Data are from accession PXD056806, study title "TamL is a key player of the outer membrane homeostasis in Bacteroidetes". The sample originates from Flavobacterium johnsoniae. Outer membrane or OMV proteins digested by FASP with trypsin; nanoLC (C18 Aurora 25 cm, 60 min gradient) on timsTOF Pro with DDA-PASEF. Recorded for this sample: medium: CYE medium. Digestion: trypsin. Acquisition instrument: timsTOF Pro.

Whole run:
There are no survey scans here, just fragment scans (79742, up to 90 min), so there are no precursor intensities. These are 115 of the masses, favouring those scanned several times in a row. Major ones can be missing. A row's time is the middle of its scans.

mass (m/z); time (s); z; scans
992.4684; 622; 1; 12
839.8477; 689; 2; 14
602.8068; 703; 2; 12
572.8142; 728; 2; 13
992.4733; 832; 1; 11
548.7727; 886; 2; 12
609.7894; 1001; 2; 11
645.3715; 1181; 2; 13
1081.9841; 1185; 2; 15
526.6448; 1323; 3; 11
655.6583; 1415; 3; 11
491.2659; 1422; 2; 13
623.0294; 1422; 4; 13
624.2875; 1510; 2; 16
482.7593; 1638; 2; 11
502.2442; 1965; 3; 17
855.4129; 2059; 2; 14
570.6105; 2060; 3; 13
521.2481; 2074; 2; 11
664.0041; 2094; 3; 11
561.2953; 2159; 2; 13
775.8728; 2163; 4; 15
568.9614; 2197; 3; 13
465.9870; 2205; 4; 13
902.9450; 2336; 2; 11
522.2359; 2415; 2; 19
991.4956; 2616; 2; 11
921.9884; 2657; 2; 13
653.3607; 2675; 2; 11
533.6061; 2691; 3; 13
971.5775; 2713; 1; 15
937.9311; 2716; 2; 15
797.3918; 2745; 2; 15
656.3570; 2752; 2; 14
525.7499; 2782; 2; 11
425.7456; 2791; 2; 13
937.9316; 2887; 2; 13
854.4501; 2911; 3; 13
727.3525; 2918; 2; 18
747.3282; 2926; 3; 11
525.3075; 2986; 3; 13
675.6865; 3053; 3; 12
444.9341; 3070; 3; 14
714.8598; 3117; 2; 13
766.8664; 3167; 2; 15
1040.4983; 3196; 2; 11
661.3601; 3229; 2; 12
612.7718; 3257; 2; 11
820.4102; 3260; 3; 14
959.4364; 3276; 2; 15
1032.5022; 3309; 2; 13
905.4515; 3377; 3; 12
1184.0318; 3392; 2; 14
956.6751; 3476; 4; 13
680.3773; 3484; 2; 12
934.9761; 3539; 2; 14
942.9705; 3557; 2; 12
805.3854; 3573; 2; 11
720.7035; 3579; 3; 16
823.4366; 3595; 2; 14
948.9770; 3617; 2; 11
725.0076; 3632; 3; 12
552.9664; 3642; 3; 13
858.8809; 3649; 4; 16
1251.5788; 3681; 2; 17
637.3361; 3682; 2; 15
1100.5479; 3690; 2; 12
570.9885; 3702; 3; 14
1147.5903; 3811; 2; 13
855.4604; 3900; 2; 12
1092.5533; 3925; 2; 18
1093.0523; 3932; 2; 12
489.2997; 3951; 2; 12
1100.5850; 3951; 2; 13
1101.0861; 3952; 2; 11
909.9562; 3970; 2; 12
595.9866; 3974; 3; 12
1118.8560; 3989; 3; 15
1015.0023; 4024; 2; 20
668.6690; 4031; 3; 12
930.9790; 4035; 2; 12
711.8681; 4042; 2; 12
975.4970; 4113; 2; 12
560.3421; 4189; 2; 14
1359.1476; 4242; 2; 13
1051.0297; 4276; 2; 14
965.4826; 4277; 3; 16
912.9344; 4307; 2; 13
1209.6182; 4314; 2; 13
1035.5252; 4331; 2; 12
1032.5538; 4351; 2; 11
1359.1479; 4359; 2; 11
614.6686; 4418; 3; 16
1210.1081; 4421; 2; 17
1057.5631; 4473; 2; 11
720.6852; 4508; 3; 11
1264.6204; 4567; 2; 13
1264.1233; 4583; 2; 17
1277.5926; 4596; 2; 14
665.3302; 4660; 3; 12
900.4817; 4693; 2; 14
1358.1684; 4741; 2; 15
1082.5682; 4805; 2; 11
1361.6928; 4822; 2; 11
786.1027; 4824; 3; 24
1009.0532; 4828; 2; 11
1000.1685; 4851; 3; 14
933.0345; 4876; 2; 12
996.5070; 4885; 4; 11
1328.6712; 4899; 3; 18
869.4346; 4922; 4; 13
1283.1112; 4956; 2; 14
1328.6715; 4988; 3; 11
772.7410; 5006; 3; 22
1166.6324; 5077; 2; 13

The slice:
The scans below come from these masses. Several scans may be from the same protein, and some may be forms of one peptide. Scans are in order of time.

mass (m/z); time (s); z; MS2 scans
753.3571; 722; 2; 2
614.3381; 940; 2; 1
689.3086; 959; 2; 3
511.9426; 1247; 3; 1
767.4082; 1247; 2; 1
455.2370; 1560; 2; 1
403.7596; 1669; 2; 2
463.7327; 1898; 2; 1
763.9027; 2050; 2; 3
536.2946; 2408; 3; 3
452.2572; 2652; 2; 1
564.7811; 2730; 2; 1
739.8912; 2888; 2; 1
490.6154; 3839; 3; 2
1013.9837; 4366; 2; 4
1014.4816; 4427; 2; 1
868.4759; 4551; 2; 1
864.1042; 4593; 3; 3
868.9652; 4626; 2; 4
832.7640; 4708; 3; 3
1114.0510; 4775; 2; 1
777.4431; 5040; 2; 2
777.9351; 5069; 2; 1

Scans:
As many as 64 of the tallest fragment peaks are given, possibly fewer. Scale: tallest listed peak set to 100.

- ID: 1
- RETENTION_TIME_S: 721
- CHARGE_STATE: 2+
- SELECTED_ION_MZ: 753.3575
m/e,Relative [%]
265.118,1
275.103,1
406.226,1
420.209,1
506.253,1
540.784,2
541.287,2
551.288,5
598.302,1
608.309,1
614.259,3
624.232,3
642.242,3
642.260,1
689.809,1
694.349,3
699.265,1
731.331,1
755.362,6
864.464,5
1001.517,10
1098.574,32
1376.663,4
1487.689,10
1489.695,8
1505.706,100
Proposed peptides:
* EYDPHGIC[Carbamidomethyl]TASKK, 99%
Protein: Uncharacterized protein (Fjoh_0504, A5FMM2)
Ion assignments:
m/z 694.349: y6
m/z 864.464: y8
m/z 1001.517: y9
m/z 1098.574: y10
m/z 1376.663: y12
m/z 642.260: b5
m/z 699.265: b6
m/z 540.784: y10-H2O^2
m/z 541.287: y10-NH3^2
m/z 598.302: y11-H2O^2
m/z 275.103: b2-H2O
m/z 624.232: b5-H2O
m/z 265.118: a2
m/z 614.259: a5
m/z 1505.706: precursor

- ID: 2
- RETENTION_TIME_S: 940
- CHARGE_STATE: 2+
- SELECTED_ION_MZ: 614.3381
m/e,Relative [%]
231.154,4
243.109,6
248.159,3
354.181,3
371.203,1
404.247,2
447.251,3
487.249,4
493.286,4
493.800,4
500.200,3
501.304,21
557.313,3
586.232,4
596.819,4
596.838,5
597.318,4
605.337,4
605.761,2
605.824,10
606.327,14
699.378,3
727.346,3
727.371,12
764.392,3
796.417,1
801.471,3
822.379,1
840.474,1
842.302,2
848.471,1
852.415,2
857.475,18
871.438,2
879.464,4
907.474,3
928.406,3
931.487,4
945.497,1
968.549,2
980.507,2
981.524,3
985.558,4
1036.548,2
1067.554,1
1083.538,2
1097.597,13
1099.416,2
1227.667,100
Proposed peptides:
* NQKENIPGVTK, 99%
Protein: Polysaccharide biosynthesis protein CapD (Fjoh_0328, A5FN62)
Ion assignments:
m/z 248.159: y2
m/z 404.247: y4
m/z 501.304: y5
m/z 857.475: y8
m/z 985.558: y9
m/z 493.286: y9^2
m/z 557.313: y10^2
m/z 243.109: b2
m/z 371.203: b3
m/z 727.371: b6
m/z 980.507: b9
m/z 968.549: y9-NH3
m/z 354.181: b3-NH3
m/z 699.378: a6
m/z 605.337: precursor-H2O^2
m/z 605.824: precursor-NH3^2
m/z 1227.667: precursor
m/z 606.327: precursor-NH3^2 isotope

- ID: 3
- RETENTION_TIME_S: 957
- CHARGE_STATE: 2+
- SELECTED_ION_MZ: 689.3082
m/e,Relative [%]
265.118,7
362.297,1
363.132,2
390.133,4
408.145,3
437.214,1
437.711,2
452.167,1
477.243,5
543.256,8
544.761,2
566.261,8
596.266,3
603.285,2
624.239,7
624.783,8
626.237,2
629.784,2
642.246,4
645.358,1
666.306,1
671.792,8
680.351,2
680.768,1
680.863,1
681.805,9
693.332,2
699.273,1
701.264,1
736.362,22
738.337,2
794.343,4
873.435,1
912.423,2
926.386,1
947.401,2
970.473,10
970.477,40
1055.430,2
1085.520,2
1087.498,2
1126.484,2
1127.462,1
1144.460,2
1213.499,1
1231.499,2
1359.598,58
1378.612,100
Compared with scan 1, the neutral mass is about 128.10 Da lighter. The peaks in common include that scan's b5 and b6. Shifted by that mass: scan 1's y6 to 566.261 (y5 here), y8 to 736.362 (y7 here), y9 to 873.435 (y8 here), y10 to 970.477 (y9 here).
Proposed peptides:
* EYDPHGIC[Carbamidomethyl]TASK, 99%
Protein: Uncharacterized protein (Fjoh_0504, A5FMM2)
Ion assignments:
m/z 566.261: y5
m/z 736.362: y7
m/z 873.435: y8
m/z 437.214: y8^2
m/z 970.477: y9
m/z 1085.520: y10
m/z 543.256: y10^2
m/z 624.783: y11^2
m/z 408.145: b3
m/z 642.246: b5
m/z 699.273: b6
m/z 1144.460: b10
m/z 1231.499: b11
m/z 390.133: b3-H2O
m/z 624.239: b5-H2O
m/z 794.343: b7-H2O
m/z 1055.430: b9-H2O
m/z 1126.484: b10-H2O
m/z 1213.499: b11-H2O
m/z 265.118: a2
m/z 666.306: int. PHGIC[Carbamidomethyl]T

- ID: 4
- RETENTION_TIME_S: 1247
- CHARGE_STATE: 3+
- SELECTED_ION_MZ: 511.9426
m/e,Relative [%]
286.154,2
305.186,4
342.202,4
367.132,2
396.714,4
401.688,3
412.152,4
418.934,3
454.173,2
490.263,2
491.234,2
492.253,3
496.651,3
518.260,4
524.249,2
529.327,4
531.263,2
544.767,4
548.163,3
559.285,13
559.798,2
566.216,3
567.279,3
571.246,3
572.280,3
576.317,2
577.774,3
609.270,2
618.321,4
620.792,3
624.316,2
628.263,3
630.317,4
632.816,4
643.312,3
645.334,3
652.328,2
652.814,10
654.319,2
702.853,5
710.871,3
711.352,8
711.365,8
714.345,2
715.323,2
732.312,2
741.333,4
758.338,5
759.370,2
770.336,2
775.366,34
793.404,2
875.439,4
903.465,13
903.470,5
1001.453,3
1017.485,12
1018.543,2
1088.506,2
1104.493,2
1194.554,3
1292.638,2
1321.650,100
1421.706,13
Proposed peptides:
* IVGFVDKNNQNASK, 90%
Protein: Polysaccharide biosynthesis protein CapD (Fjoh_0328, A5FN62)
Ion assignments:
m/z 305.186: y3
m/z 775.366: y7
m/z 903.465: y8
m/z 559.285: y10^2
m/z 632.816: y11^2
m/z 1321.650: y12
m/z 710.871: y13^2
m/z 643.312: y6-H2O
m/z 758.338: y7-NH3
m/z 1001.453: y9-NH3
m/z 624.316: y11-NH3^2
m/z 652.328: y12-H2O^2
m/z 652.814: y12-NH3^2
m/z 490.263: int. FVDK

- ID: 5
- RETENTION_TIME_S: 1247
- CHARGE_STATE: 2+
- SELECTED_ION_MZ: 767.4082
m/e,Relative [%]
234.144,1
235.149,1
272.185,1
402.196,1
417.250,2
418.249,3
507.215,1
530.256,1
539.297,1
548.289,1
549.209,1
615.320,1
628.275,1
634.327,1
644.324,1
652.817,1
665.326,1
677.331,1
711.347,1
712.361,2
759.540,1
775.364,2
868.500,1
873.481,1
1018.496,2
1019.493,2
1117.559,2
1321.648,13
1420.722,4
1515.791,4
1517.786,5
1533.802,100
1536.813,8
Proposed peptides:
* IVGFVDKNNQNASK, 99%
Protein: Polysaccharide biosynthesis protein CapD (Fjoh_0328, A5FN62)
Ion assignments:
m/z 234.144: y2
m/z 775.364: y7
m/z 1018.496: y9
m/z 1117.559: y10
m/z 1321.648: y12
m/z 1420.722: y13
m/z 417.250: b4
m/z 873.481: b8
m/z 615.320: b11^2
m/z 402.196: y4-NH3
m/z 530.256: y5-NH3
m/z 652.817: y12-NH3^2
m/z 1533.802: precursor
m/z 1019.493: y9 isotope

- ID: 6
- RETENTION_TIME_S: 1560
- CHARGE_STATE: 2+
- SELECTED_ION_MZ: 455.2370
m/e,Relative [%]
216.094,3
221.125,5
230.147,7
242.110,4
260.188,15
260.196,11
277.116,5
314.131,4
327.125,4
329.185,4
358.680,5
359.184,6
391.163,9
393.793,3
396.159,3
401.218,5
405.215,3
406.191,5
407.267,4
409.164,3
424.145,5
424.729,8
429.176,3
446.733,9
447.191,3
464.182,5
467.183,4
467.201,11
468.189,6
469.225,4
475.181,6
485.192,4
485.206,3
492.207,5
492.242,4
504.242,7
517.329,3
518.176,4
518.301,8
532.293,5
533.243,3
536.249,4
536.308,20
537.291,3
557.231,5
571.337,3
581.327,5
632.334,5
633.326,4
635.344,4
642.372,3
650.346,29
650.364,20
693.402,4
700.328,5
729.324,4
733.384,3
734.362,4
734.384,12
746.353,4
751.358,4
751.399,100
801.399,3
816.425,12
Proposed peptides:
* GTTNEFLK, 99%
Protein: Uncharacterized protein (Fjoh_0504, A5FMM2)
Ion assignments:
m/z 260.196: y2
m/z 407.267: y3
m/z 536.308: y4
m/z 650.346: y5
m/z 751.399: y6
m/z 518.301: y4-H2O
m/z 632.334: y5-H2O
m/z 633.326: y5-NH3
m/z 733.384: y6-H2O
m/z 734.362: y6-NH3
m/z 242.110: b3-H2O
m/z 485.206: b5-H2O
m/z 446.733: precursor-NH3^2
m/z 277.116: int. EF
m/z 391.163: int. NEF
m/z 492.207: int. TNEF
m/z 504.242: int. NEFL

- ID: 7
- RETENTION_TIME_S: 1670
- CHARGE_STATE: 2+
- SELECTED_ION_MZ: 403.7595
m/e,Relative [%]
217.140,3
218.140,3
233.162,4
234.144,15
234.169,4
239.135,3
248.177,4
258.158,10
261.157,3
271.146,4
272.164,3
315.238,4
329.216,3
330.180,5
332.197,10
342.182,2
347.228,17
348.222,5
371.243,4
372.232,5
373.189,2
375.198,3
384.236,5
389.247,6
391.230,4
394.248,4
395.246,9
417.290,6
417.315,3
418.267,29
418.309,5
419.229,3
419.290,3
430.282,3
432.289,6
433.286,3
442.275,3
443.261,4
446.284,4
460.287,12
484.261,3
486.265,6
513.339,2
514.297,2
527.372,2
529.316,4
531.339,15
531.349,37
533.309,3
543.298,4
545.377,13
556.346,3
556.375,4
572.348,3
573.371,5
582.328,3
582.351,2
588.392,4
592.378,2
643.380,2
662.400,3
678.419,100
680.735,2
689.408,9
Proposed peptides:
* KFLALSK, 99%
Protein: Uncharacterized protein (Fjoh_0504, A5FMM2)
Ion assignments:
m/z 234.144: y2
m/z 347.228: y3
m/z 418.267: y4
m/z 531.349: y5
m/z 678.419: y6
m/z 389.247: b3
m/z 460.287: b4
m/z 573.371: b5
m/z 329.216: y3-H2O
m/z 513.339: y5-H2O
m/z 258.158: b2-H2O
m/z 371.243: b3-H2O
m/z 372.232: b3-NH3
m/z 442.275: b4-H2O
m/z 443.261: b4-NH3
m/z 556.346: b5-NH3
m/z 643.380: b6-NH3
m/z 248.177: a2
m/z 545.377: a5
m/z 395.246: precursor-NH3^2
m/z 261.157: int. FL
m/z 332.197: int. FLA

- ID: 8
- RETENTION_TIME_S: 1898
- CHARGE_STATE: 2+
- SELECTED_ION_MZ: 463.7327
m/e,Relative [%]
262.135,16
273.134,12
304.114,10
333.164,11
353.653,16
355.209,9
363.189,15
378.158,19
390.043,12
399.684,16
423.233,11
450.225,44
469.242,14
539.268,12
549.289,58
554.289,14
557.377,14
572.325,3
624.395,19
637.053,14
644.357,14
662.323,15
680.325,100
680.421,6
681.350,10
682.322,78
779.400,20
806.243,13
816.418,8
Proposed peptides:
* FVMVSTDK, 90%
Protein: Polysaccharide biosynthesis protein CapD (Fjoh_0328, A5FN62)
Ion assignments:
m/z 262.135: y2
m/z 363.189: y3
m/z 450.225: y4
m/z 549.289: y5
m/z 680.325: y6
m/z 779.400: y7
m/z 662.323: y6-H2O
m/z 304.114: int. STD

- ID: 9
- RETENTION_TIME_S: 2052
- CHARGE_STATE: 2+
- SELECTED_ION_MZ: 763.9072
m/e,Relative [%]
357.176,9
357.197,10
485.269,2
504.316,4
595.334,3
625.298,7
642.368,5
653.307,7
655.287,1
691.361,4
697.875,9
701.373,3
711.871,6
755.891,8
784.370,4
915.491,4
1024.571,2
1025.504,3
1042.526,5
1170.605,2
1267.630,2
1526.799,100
Proposed peptides:
* DQLKQSAHDLMIK, 90%
Protein: Uncharacterized protein (Fjoh_0504, A5FMM2)
Ion assignments:
m/z 504.316: y4
m/z 1042.526: y9
m/z 642.368: y11^2
m/z 357.176: b3
m/z 485.269: b4
m/z 1267.630: b11
m/z 1025.504: y9-NH3
m/z 697.875: y12-NH3^2
m/z 625.298: b11-H2O^2
m/z 1526.799: precursor

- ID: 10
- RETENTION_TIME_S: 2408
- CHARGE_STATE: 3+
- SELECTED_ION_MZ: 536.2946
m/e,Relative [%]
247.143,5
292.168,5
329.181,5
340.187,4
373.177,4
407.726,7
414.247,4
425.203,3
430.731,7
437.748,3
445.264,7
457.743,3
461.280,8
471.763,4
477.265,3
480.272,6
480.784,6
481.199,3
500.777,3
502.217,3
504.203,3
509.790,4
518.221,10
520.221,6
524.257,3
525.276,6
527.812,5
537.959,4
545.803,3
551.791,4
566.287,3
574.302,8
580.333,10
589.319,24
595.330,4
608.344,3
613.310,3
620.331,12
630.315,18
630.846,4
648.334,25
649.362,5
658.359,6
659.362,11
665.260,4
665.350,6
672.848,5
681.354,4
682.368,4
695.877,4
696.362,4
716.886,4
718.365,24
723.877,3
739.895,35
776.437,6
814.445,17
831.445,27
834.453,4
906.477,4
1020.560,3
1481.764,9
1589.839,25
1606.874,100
Proposed peptides:
* KYQDIKLEELEAK, 99%
Protein: Uncharacterized protein (Fjoh_0504, A5FMM2)
Ion assignments:
m/z 589.319: y5
m/z 718.365: y6
m/z 831.445: y7
m/z 480.272: y8^2
m/z 658.359: y11^2
m/z 739.895: y12^2
m/z 292.168: b2
m/z 648.334: b5
m/z 776.437: b6
m/z 445.264: b7^2
m/z 509.790: b8^2
m/z 574.302: b9^2
m/z 630.846: b10^2
m/z 329.181: y3-H2O
m/z 471.763: y8-NH3^2
m/z 527.812: y9-H2O^2
m/z 649.362: y11-H2O^2
m/z 518.221: b4-NH3
m/z 630.315: b5-H2O
m/z 500.777: b8-H2O^2
m/z 1606.874: precursor

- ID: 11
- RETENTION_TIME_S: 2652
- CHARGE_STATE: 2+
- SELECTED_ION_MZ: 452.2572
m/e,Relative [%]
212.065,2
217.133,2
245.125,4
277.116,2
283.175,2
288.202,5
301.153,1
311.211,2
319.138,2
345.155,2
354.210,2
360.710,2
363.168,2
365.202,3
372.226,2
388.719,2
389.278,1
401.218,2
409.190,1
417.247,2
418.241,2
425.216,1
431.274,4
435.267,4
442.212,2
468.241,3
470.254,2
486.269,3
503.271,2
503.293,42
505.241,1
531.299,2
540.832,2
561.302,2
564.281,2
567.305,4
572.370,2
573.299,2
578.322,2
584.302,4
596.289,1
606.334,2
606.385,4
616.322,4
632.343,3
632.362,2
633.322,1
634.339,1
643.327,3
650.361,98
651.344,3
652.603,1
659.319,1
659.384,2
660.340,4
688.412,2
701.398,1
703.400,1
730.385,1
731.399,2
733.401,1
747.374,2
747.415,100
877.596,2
Proposed peptides:
* GVPFNTLR, 95%
Protein: Uncharacterized protein (Fjoh_0504, A5FMM2)
Ion assignments:
m/z 288.202: y2
m/z 503.293: y4
m/z 650.361: y5
m/z 747.415: y6
m/z 401.218: b4
m/z 372.226: y3-NH3
m/z 486.269: y4-NH3
m/z 730.385: y6-NH3
m/z 365.202: y6-H2O^2
m/z 345.155: int. FNT-H2O
m/z 363.168: int. FNT
m/z 573.299: int. PFNTL

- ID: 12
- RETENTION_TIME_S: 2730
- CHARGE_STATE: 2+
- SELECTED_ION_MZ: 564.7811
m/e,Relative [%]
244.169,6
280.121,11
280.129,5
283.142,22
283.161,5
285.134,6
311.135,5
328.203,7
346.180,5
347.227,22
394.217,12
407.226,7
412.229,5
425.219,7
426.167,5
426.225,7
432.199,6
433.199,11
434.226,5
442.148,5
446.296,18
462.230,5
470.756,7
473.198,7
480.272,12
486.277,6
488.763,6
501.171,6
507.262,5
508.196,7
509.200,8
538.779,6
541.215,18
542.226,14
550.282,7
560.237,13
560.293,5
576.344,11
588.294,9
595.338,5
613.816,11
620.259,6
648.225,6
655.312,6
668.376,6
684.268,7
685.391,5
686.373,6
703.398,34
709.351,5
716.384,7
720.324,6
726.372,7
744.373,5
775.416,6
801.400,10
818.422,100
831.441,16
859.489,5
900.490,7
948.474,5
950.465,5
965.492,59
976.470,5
Proposed peptides:
* YFDQEVSLK, 99%
Protein: Uncharacterized protein (Fjoh_0504, A5FMM2)
Ion assignments:
m/z 347.227: y3
m/z 446.296: y4
m/z 703.398: y6
m/z 818.422: y7
m/z 965.492: y8
m/z 311.135: b2
m/z 426.167: b3
m/z 685.391: y6-H2O
m/z 686.373: y6-NH3
m/z 801.400: y7-NH3
m/z 948.474: y8-NH3
m/z 283.142: a2

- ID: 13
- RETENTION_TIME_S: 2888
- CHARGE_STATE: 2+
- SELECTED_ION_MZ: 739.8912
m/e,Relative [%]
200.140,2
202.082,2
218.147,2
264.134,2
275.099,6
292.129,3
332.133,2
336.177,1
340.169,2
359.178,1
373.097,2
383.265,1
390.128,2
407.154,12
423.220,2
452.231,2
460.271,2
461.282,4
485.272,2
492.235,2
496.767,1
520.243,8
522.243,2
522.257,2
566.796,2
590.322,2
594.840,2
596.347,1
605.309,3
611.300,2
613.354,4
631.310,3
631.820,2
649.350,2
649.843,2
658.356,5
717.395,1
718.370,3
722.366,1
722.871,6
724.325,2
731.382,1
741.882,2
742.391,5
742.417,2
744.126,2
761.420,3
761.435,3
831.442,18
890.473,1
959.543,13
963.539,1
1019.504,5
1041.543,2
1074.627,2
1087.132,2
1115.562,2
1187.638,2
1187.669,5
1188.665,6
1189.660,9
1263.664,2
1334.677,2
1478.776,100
Relative to scan 10, this peptide measures about 128.09 Da lighter. Shared peaks include scan 10's y6, y7 and y11^2. Moved by the same mass, divided by the ion's charge: that scan's b5 to 520.243 (b4 here), b10^2 to 566.796 (b9^2 here).
Proposed peptides:
* YQDIKLEELEAK, 99%
Protein: Uncharacterized protein (Fjoh_0504, A5FMM2)
Ion assignments:
m/z 218.147: y2
m/z 460.271: y4
m/z 718.370: y6
m/z 831.442: y7
m/z 959.543: y8
m/z 1187.638: y10
m/z 658.356: y11^2
m/z 292.129: b2
m/z 407.154: b3
m/z 520.243: b4
m/z 761.420: b6
m/z 890.473: b7
m/z 1019.504: b8
m/z 566.796: b9^2
m/z 631.310: b10^2
m/z 200.140: y2-H2O
m/z 649.350: y11-H2O^2
m/z 649.843: y11-NH3^2
m/z 275.099: b2-NH3
m/z 390.128: b3-NH3
m/z 1115.562: b9-NH3
m/z 264.134: a2
m/z 731.382: precursor-NH3^2
m/z 1478.776: precursor
m/z 485.272: int. QDIK

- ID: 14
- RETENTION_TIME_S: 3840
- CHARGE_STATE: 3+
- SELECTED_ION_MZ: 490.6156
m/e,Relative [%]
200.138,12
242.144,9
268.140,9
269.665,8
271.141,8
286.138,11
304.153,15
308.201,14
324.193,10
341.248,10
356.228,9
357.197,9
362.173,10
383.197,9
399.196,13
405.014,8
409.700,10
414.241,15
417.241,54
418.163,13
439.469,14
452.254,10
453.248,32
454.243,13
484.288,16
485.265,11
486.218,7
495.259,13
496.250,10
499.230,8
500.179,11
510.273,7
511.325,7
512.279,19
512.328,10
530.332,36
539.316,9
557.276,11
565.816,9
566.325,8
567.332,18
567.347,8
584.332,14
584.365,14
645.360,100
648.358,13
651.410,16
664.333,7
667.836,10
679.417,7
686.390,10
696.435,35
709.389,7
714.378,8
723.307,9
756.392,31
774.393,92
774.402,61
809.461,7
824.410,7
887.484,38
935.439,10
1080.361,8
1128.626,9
Proposed peptides:
* VKNIQIEDLLER, 99%
Protein: Polysaccharide biosynthesis protein CapD (Fjoh_0328, A5FN62)
Ion assignments:
m/z 417.241: y3
m/z 530.332: y4
m/z 645.360: y5
m/z 774.402: y6
m/z 887.484: y7
m/z 1128.626: y9
m/z 696.435: b6
m/z 648.358: b11^2
m/z 512.328: y4-H2O
m/z 756.392: y6-H2O
m/z 566.325: b5-NH3
m/z 679.417: b6-NH3
m/z 356.228: int. KNI
m/z 484.288: int. KNIQ
m/z 486.218: int. QIED

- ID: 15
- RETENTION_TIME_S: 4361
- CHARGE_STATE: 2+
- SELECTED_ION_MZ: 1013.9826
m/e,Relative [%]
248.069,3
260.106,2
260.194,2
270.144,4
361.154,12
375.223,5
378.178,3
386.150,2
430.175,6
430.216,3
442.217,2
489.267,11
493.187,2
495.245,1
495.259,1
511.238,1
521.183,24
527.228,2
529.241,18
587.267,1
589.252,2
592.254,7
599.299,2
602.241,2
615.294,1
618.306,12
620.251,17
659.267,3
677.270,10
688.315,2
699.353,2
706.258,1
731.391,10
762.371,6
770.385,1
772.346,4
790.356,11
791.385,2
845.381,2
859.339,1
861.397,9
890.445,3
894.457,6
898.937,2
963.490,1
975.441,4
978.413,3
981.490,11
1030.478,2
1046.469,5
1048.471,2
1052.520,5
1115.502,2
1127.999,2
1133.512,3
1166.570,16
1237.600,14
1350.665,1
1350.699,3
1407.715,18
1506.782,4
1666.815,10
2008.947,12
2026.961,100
Proposed peptides:
* SC[Carbamidomethyl]LC[Carbamidomethyl]VGLANASYLENDIK, 99%
Protein: Uncharacterized protein (Fjoh_0504, A5FMM2)
Ion assignments:
m/z 260.194: y2
m/z 375.223: y3
m/z 489.267: y4
m/z 618.306: y5
m/z 731.391: y6
m/z 894.457: y7
m/z 981.490: y8
m/z 1052.520: y9
m/z 1166.570: y10
m/z 1237.600: y11
m/z 1350.699: y12
m/z 1407.715: y13
m/z 1506.782: y14
m/z 1666.815: y15
m/z 890.445: y16^2
m/z 248.069: b2
m/z 361.154: b3
m/z 521.183: b4
m/z 620.251: b5
m/z 677.270: b6
m/z 790.356: b7
m/z 861.397: b8
m/z 975.441: b9
m/z 1046.469: b10
m/z 1133.512: b11
m/z 963.490: y8-H2O
m/z 602.241: b5-H2O
m/z 659.267: b6-H2O
m/z 772.346: b7-H2O
m/z 1115.502: b11-H2O
m/z 493.187: a4
m/z 592.254: a5
m/z 2026.961: precursor
m/z 260.106: int. C[Carbamidomethyl]V

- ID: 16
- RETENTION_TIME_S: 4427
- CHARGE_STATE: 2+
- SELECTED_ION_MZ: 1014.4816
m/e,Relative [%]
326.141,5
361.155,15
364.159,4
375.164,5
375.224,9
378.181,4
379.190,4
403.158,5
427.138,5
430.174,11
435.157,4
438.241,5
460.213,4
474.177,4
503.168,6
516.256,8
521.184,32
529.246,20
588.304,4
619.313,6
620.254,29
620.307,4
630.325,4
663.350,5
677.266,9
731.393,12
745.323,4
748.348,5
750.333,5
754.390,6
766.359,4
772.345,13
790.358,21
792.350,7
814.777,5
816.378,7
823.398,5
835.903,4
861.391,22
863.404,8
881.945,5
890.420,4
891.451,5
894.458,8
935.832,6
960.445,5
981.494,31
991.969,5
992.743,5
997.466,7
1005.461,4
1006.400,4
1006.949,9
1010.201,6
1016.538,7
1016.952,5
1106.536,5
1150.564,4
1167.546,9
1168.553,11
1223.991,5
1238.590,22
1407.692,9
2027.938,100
Relative to scan 15, the neutral mass is about 1.00 Da heavier. Recurring here: that scan's b5, b6, b7, b8, y3, y6, y7 and y8. Moved by the same mass: that scan's y10 to 1167.546, y11 to 1238.590.
Proposed peptides:
* SC[Carbamidomethyl]LC[Carbamidomethyl]VGLAN[Deamidated]ASYLENDIK, 90%
* SC[Carbamidomethyl]LC[Carbamidomethyl]VGLANASYLENDIK via the M+1 peak, 5%
Deamidation and a 13C precursor both add about 1 Da.
Protein: Uncharacterized protein (Fjoh_0504, A5FMM2)
Ion assignments, taking the likeliest candidate:
m/z 375.224: y3
m/z 731.393: y6
m/z 894.458: y7
m/z 981.494: y8
m/z 1167.546: y10
m/z 1238.590: y11
m/z 754.390: y14^2
m/z 361.155: b3
m/z 521.184: b4
m/z 620.254: b5
m/z 677.266: b6
m/z 790.358: b7
m/z 861.391: b8
m/z 881.945: y16-H2O^2
m/z 503.168: b4-H2O
m/z 772.345: b7-H2O
m/z 1005.461: precursor-H2O^2
m/z 2027.938: precursor
m/z 1168.553: y10 isotope

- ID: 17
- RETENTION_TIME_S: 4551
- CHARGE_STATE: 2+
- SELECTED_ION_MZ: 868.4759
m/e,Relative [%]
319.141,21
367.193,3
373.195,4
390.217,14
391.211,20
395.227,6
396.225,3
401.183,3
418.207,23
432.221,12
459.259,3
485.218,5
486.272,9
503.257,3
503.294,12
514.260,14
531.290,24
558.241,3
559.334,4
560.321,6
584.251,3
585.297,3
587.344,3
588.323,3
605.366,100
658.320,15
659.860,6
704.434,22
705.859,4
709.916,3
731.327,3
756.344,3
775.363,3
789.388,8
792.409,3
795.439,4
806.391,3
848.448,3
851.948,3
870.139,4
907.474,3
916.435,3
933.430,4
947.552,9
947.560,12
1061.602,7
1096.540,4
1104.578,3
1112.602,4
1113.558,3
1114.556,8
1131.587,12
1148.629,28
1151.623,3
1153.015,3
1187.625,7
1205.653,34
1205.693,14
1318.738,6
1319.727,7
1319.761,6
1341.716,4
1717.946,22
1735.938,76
Proposed peptides:
* FGNVLGSNGSVVPLFTK, 99%
Protein: Polysaccharide biosynthesis protein CapD (Fjoh_0328, A5FN62)
Ion assignments:
m/z 395.227: y3
m/z 605.366: y5
m/z 704.434: y6
m/z 947.552: y9
m/z 1061.602: y10
m/z 1148.629: y11
m/z 1205.653: y12
m/z 1318.738: y13
m/z 659.860: y13^2
m/z 319.141: b3
m/z 418.207: b4
m/z 531.290: b5
m/z 588.323: b6
m/z 789.388: b8
m/z 933.430: b10
m/z 1131.587: b12
m/z 1341.716: b14
m/z 587.344: y5-H2O
m/z 1187.625: y12-H2O
m/z 401.183: b4-NH3
m/z 514.260: b5-NH3
m/z 658.320: b7-NH3
m/z 1113.558: b12-H2O
m/z 1114.556: b12-NH3
m/z 503.294: a5
m/z 560.321: a6
m/z 1735.938: precursor
m/z 459.259: int. PLFT

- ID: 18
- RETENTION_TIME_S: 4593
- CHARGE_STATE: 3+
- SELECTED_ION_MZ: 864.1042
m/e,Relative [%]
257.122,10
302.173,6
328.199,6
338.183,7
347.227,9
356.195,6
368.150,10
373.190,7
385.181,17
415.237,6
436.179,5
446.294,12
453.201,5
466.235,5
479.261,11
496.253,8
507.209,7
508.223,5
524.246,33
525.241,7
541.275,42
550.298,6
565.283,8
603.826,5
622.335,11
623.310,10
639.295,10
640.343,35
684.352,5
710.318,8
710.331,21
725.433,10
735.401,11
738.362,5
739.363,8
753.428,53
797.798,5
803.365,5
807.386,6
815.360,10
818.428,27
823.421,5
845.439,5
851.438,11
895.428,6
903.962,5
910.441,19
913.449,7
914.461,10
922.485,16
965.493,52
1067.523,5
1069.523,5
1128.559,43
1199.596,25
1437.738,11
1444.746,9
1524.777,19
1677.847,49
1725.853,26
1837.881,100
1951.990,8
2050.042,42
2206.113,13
Against scan 12, the neutral mass is about 1461.74 Da heavier. Recurring here: that scan's y3, y4, y7 and y8.
Proposed peptides:
* GQAQGVVIC[Carbamidomethyl]PGPNLAYFDQEVSLK, 99%
Protein: Uncharacterized protein (Fjoh_0504, A5FMM2)
Ion assignments:
m/z 347.227: y3
m/z 446.294: y4
m/z 818.428: y7
m/z 965.493: y8
m/z 1128.559: y9
m/z 1199.596: y10
m/z 1677.847: y15
m/z 1837.881: y16
m/z 2050.042: y18
m/z 2206.113: y20
m/z 257.122: b3
m/z 385.181: b4
m/z 541.275: b6
m/z 640.343: b7
m/z 753.428: b8
m/z 913.449: b9
m/z 1067.523: b11
m/z 910.441: y16-H2O^2
m/z 368.150: b4-NH3
m/z 524.246: b6-NH3
m/z 622.335: b7-H2O
m/z 623.310: b7-NH3
m/z 735.401: b8-H2O
m/z 895.428: b9-H2O
m/z 1444.746: b15-H2O
m/z 725.433: a8
m/z 356.195: int. AQGV
m/z 373.190: int. VIC[Carbamidomethyl]
m/z 479.261: int. PGPNL
m/z 550.298: int. PGPNLA

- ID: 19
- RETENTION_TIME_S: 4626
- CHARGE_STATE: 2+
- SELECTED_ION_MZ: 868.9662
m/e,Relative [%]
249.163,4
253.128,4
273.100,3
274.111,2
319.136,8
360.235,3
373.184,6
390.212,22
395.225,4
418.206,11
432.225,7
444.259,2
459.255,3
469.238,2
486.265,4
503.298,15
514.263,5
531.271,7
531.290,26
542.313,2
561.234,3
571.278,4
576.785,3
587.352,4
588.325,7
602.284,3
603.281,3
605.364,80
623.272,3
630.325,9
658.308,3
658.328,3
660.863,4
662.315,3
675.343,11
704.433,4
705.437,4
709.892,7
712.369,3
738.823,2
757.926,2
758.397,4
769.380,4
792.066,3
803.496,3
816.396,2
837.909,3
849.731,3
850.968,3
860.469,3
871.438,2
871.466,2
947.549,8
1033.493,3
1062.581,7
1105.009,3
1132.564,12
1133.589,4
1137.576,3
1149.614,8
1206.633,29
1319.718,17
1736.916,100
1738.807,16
Against scan 17, the neutral mass is about 0.98 Da heavier. The peaks in common include that scan's b3, b4, b5, y3, y5, y6 and y9. Moved by the same mass: scan 17's b12 to 1132.564, y10 to 1062.581, y11 to 1149.614, y12 to 1206.633, y13 to 1319.718.
Proposed peptides:
* FGNVLGSN[Deamidated]GSVVPLFTK, 99%
Protein: Polysaccharide biosynthesis protein CapD (Fjoh_0328, A5FN62)
Ion assignments:
m/z 395.225: y3
m/z 605.364: y5
m/z 704.433: y6
m/z 803.496: y7
m/z 947.549: y9
m/z 1062.581: y10
m/z 1149.614: y11
m/z 1206.633: y12
m/z 1319.718: y13
m/z 709.892: y14^2
m/z 319.136: b3
m/z 418.206: b4
m/z 531.290: b5
m/z 675.343: b7
m/z 1033.493: b11
m/z 1132.564: b12
m/z 587.352: y5-H2O
m/z 757.926: y15-H2O^2
m/z 758.397: y15-NH3^2
m/z 514.263: b5-NH3
m/z 571.278: b6-NH3
m/z 658.328: b7-NH3
m/z 390.212: a4
m/z 503.298: a5
m/z 1736.916: precursor
m/z 459.255: int. PLFT

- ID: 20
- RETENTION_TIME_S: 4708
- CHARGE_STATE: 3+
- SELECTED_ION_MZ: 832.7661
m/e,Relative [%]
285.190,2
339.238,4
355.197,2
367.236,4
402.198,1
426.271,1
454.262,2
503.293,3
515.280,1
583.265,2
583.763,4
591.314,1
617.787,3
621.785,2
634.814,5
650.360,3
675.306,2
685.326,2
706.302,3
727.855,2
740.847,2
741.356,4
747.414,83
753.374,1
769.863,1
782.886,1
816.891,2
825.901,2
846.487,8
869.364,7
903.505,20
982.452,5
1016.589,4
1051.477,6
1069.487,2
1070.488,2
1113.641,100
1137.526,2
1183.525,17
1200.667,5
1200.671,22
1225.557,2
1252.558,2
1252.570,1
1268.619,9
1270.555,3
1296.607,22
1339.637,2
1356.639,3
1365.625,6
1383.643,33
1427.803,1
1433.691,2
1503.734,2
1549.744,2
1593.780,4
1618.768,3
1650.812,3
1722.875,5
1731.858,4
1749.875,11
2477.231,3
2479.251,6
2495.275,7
Compared with scan 11, this peptide measures about 1592.78 Da heavier. Shared peaks include scan 11's y4, y5 and y6.
Proposed peptides:
* AKEDDFYLSNISPLGVPFNTLR, 99%
Protein: Uncharacterized protein (Fjoh_0504, A5FMM2)
Ion assignments:
m/z 503.293: y4
m/z 650.360: y5
m/z 747.414: y6
m/z 846.487: y7
m/z 903.505: y8
m/z 1016.589: y9
m/z 1113.641: y10
m/z 1200.671: y11
m/z 1427.803: y13
m/z 706.302: b6
m/z 869.364: b7
m/z 982.452: b8
m/z 1069.487: b9
m/z 1183.525: b10
m/z 1296.607: b11
m/z 1383.643: b12
m/z 740.847: b13^2
m/z 1593.780: b14
m/z 1650.812: b15
m/z 825.901: b15^2
m/z 1749.875: b16
m/z 1051.477: b9-H2O
m/z 583.265: b10-H2O^2
m/z 1365.625: b12-H2O
m/z 816.891: b15-H2O^2
m/z 1731.858: b16-H2O
m/z 1268.619: a11
m/z 355.197: int. SPLG
m/z 367.236: int. PLGV
m/z 402.198: int. SNIS
m/z 741.356: b13^2 isotope
m/z 1070.488: b9 isotope

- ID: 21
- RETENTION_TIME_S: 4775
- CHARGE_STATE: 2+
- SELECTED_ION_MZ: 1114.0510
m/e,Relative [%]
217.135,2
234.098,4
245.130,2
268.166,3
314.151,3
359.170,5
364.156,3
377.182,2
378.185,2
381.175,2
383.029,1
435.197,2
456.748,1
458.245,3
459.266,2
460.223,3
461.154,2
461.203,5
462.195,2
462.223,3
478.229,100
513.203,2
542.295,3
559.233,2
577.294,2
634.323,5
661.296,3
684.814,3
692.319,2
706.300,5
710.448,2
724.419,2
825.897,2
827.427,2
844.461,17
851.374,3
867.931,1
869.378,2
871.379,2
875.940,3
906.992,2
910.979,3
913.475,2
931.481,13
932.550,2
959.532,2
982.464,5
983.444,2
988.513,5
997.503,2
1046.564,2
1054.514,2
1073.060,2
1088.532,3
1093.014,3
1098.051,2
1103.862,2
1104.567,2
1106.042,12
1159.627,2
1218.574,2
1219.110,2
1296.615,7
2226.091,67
Relative to scan 20, this peptide measures about 269.19 Da lighter. The peaks in common include scan 20's b6, b7, b8, b11 and b15^2. Moved by the same mass: that scan's y5 to 381.175 (y3 here), y6 to 478.229 (y4 here), y7 to 577.294 (y5 here), y8 to 634.323 (y6 here), y10 to 844.461 (y8 here).
Proposed peptides:
* AKEDDFYLSNISPLGVPFNT, 99%
Protein: Uncharacterized protein (Fjoh_0504, A5FMM2)
Ion assignments:
m/z 381.175: y3
m/z 478.229: y4
m/z 577.294: y5
m/z 634.323: y6
m/z 844.461: y8
m/z 931.481: y9
m/z 559.233: b5
m/z 706.300: b6
m/z 869.378: b7
m/z 982.464: b8
m/z 1296.615: b11
m/z 692.319: b12^2
m/z 825.897: b15^2
m/z 997.503: b18^2
m/z 1054.514: b19^2
m/z 364.156: y3-NH3
m/z 460.223: y4-H2O
m/z 461.203: y4-NH3
m/z 827.427: y8-NH3
m/z 913.475: y9-H2O
m/z 851.374: b7-H2O
m/z 268.166: int. PLG
m/z 359.170: int. PFN

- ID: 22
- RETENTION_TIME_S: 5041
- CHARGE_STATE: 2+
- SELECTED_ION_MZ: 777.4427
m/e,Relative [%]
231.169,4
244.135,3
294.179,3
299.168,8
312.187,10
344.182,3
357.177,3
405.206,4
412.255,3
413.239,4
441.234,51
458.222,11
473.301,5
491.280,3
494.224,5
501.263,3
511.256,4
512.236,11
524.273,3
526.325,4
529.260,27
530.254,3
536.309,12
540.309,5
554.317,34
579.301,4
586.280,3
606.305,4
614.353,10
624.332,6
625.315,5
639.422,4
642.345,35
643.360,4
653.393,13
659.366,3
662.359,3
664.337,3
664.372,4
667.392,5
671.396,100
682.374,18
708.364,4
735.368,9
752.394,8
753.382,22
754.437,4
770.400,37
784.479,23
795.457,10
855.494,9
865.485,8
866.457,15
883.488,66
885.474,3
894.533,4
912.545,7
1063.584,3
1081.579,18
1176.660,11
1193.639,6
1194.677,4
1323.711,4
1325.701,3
Proposed peptides:
* TELNAIQIPTLELV, 99%
Protein: Uncharacterized protein (Fjoh_0504, A5FMM2)
Ion assignments:
m/z 231.169: y2
m/z 473.301: y4
m/z 671.396: y6
m/z 784.479: y7
m/z 912.545: y8
m/z 344.182: b3
m/z 458.222: b4
m/z 529.260: b5
m/z 642.345: b6
m/z 770.400: b7
m/z 883.488: b8
m/z 1081.579: b10
m/z 1194.677: b11
m/z 1323.711: b12
m/z 653.393: y6-H2O
m/z 894.533: y8-H2O
m/z 511.256: b5-H2O
m/z 512.236: b5-NH3
m/z 624.332: b6-H2O
m/z 625.315: b6-NH3
m/z 752.394: b7-H2O
m/z 753.382: b7-NH3
m/z 865.485: b8-H2O
m/z 866.457: b8-NH3
m/z 1063.584: b10-H2O
m/z 1176.660: b11-H2O
m/z 501.263: a5
m/z 614.353: a6
m/z 855.494: a8
m/z 299.168: int. LNA
m/z 357.177: int. ELN
m/z 412.255: int. LNAI
m/z 441.234: int. PTLE
m/z 554.317: int. PTLEL

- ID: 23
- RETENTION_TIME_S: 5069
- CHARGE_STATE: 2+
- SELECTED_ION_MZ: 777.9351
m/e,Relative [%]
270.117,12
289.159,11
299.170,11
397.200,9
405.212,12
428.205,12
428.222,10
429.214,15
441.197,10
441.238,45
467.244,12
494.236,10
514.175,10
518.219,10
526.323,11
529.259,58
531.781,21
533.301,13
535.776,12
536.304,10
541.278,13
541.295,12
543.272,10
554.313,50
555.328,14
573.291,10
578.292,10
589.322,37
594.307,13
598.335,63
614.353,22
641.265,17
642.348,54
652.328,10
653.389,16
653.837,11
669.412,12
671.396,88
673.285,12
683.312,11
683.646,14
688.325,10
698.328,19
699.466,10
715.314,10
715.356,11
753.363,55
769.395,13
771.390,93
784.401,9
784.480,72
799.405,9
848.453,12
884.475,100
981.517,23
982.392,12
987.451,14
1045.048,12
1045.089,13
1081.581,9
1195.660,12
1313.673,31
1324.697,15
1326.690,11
Relative to scan 22, this peptide measures about 0.98 Da heavier. Shared peaks include that scan's b5, b6, y6 and y7. Shifted by that mass: scan 22's b7 to 771.390, b8 to 884.475, b11 to 1195.660, b12 to 1324.697.
Proposed peptides:
* TELNAIQ[Deamidated]IPTLELV, 99%
Protein: Uncharacterized protein (Fjoh_0504, A5FMM2)
Ion assignments:
m/z 671.396: y6
m/z 784.480: y7
m/z 529.259: b5
m/z 642.348: b6
m/z 771.390: b7
m/z 884.475: b8
m/z 981.517: b9
m/z 1195.660: b11
m/z 1324.697: b12
m/z 653.389: y6-H2O
m/z 441.197: b4-NH3
m/z 753.363: b7-H2O
m/z 614.353: a6
m/z 299.170: int. LNA

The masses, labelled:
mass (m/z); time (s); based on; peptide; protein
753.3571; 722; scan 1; EYDPHGIC[Carbamidomethyl]TASKK; Uncharacterized protein (A5FMM2)
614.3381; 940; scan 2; NQKENIPGVTK; Polysaccharide biosynthesis protein CapD (A5FN62)
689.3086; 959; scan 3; EYDPHGIC[Carbamidomethyl]TASK; Uncharacterized protein (A5FMM2)
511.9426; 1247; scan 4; IVGFVDKNNQNASK; Polysaccharide biosynthesis protein CapD (A5FN62)
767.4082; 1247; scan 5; IVGFVDKNNQNASK; Polysaccharide biosynthesis protein CapD (A5FN62)
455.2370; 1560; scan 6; GTTNEFLK; Uncharacterized protein (A5FMM2)
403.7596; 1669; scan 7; KFLALSK; Uncharacterized protein (A5FMM2)
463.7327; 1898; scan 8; FVMVSTDK; Polysaccharide biosynthesis protein CapD (A5FN62)
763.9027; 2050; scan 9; DQLKQSAHDLMIK; Uncharacterized protein (A5FMM2)
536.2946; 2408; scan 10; KYQDIKLEELEAK; Uncharacterized protein (A5FMM2)
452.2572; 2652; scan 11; GVPFNTLR; Uncharacterized protein (A5FMM2)
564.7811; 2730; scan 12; YFDQEVSLK; Uncharacterized protein (A5FMM2)
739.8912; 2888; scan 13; YQDIKLEELEAK; Uncharacterized protein (A5FMM2)
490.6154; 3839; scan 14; VKNIQIEDLLER; Polysaccharide biosynthesis protein CapD (A5FN62)
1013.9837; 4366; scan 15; SC[Carbamidomethyl]LC[Carbamidomethyl]VGLANASYLENDIK; Uncharacterized protein (A5FMM2)
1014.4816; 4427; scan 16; SC[Carbamidomethyl]LC[Carbamidomethyl]VGLAN[Deamidated]ASYLENDIK; Uncharacterized protein (A5FMM2)
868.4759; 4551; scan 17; FGNVLGSNGSVVPLFTK; Polysaccharide biosynthesis protein CapD (A5FN62)
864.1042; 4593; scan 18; GQAQGVVIC[Carbamidomethyl]PGPNLAYFDQEVSLK; Uncharacterized protein (A5FMM2)
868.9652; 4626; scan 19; FGNVLGSN[Deamidated]GSVVPLFTK; Polysaccharide biosynthesis protein CapD (A5FN62)
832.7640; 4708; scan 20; AKEDDFYLSNISPLGVPFNTLR; Uncharacterized protein (A5FMM2)
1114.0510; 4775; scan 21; AKEDDFYLSNISPLGVPFNT; Uncharacterized protein (A5FMM2)
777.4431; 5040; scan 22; TELNAIQIPTLELV; Uncharacterized protein (A5FMM2)
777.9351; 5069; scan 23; TELNAIQ[Deamidated]IPTLELV; Uncharacterized protein (A5FMM2)

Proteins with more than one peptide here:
- Scans 1, 3, 6, 7, 9, 10, 11, 12, 13, 15, 16, 18, 20, 21, 22 and 23: 14 peptides of Uncharacterized protein (Fjoh_0504, A5FMM2). These scans cover residues 279-291, 359-388, 404-435, 455-472, 475-498 and 589-602 of its 602 residues.
- Scans 2, 4, 5, 8, 14, 17 and 19: 5 peptides of Polysaccharide biosynthesis protein CapD (Fjoh_0328, A5FN62). These scans cover residues 158-171, 242-253, 390-397, 423-433 and 439-455 of its 613 residues.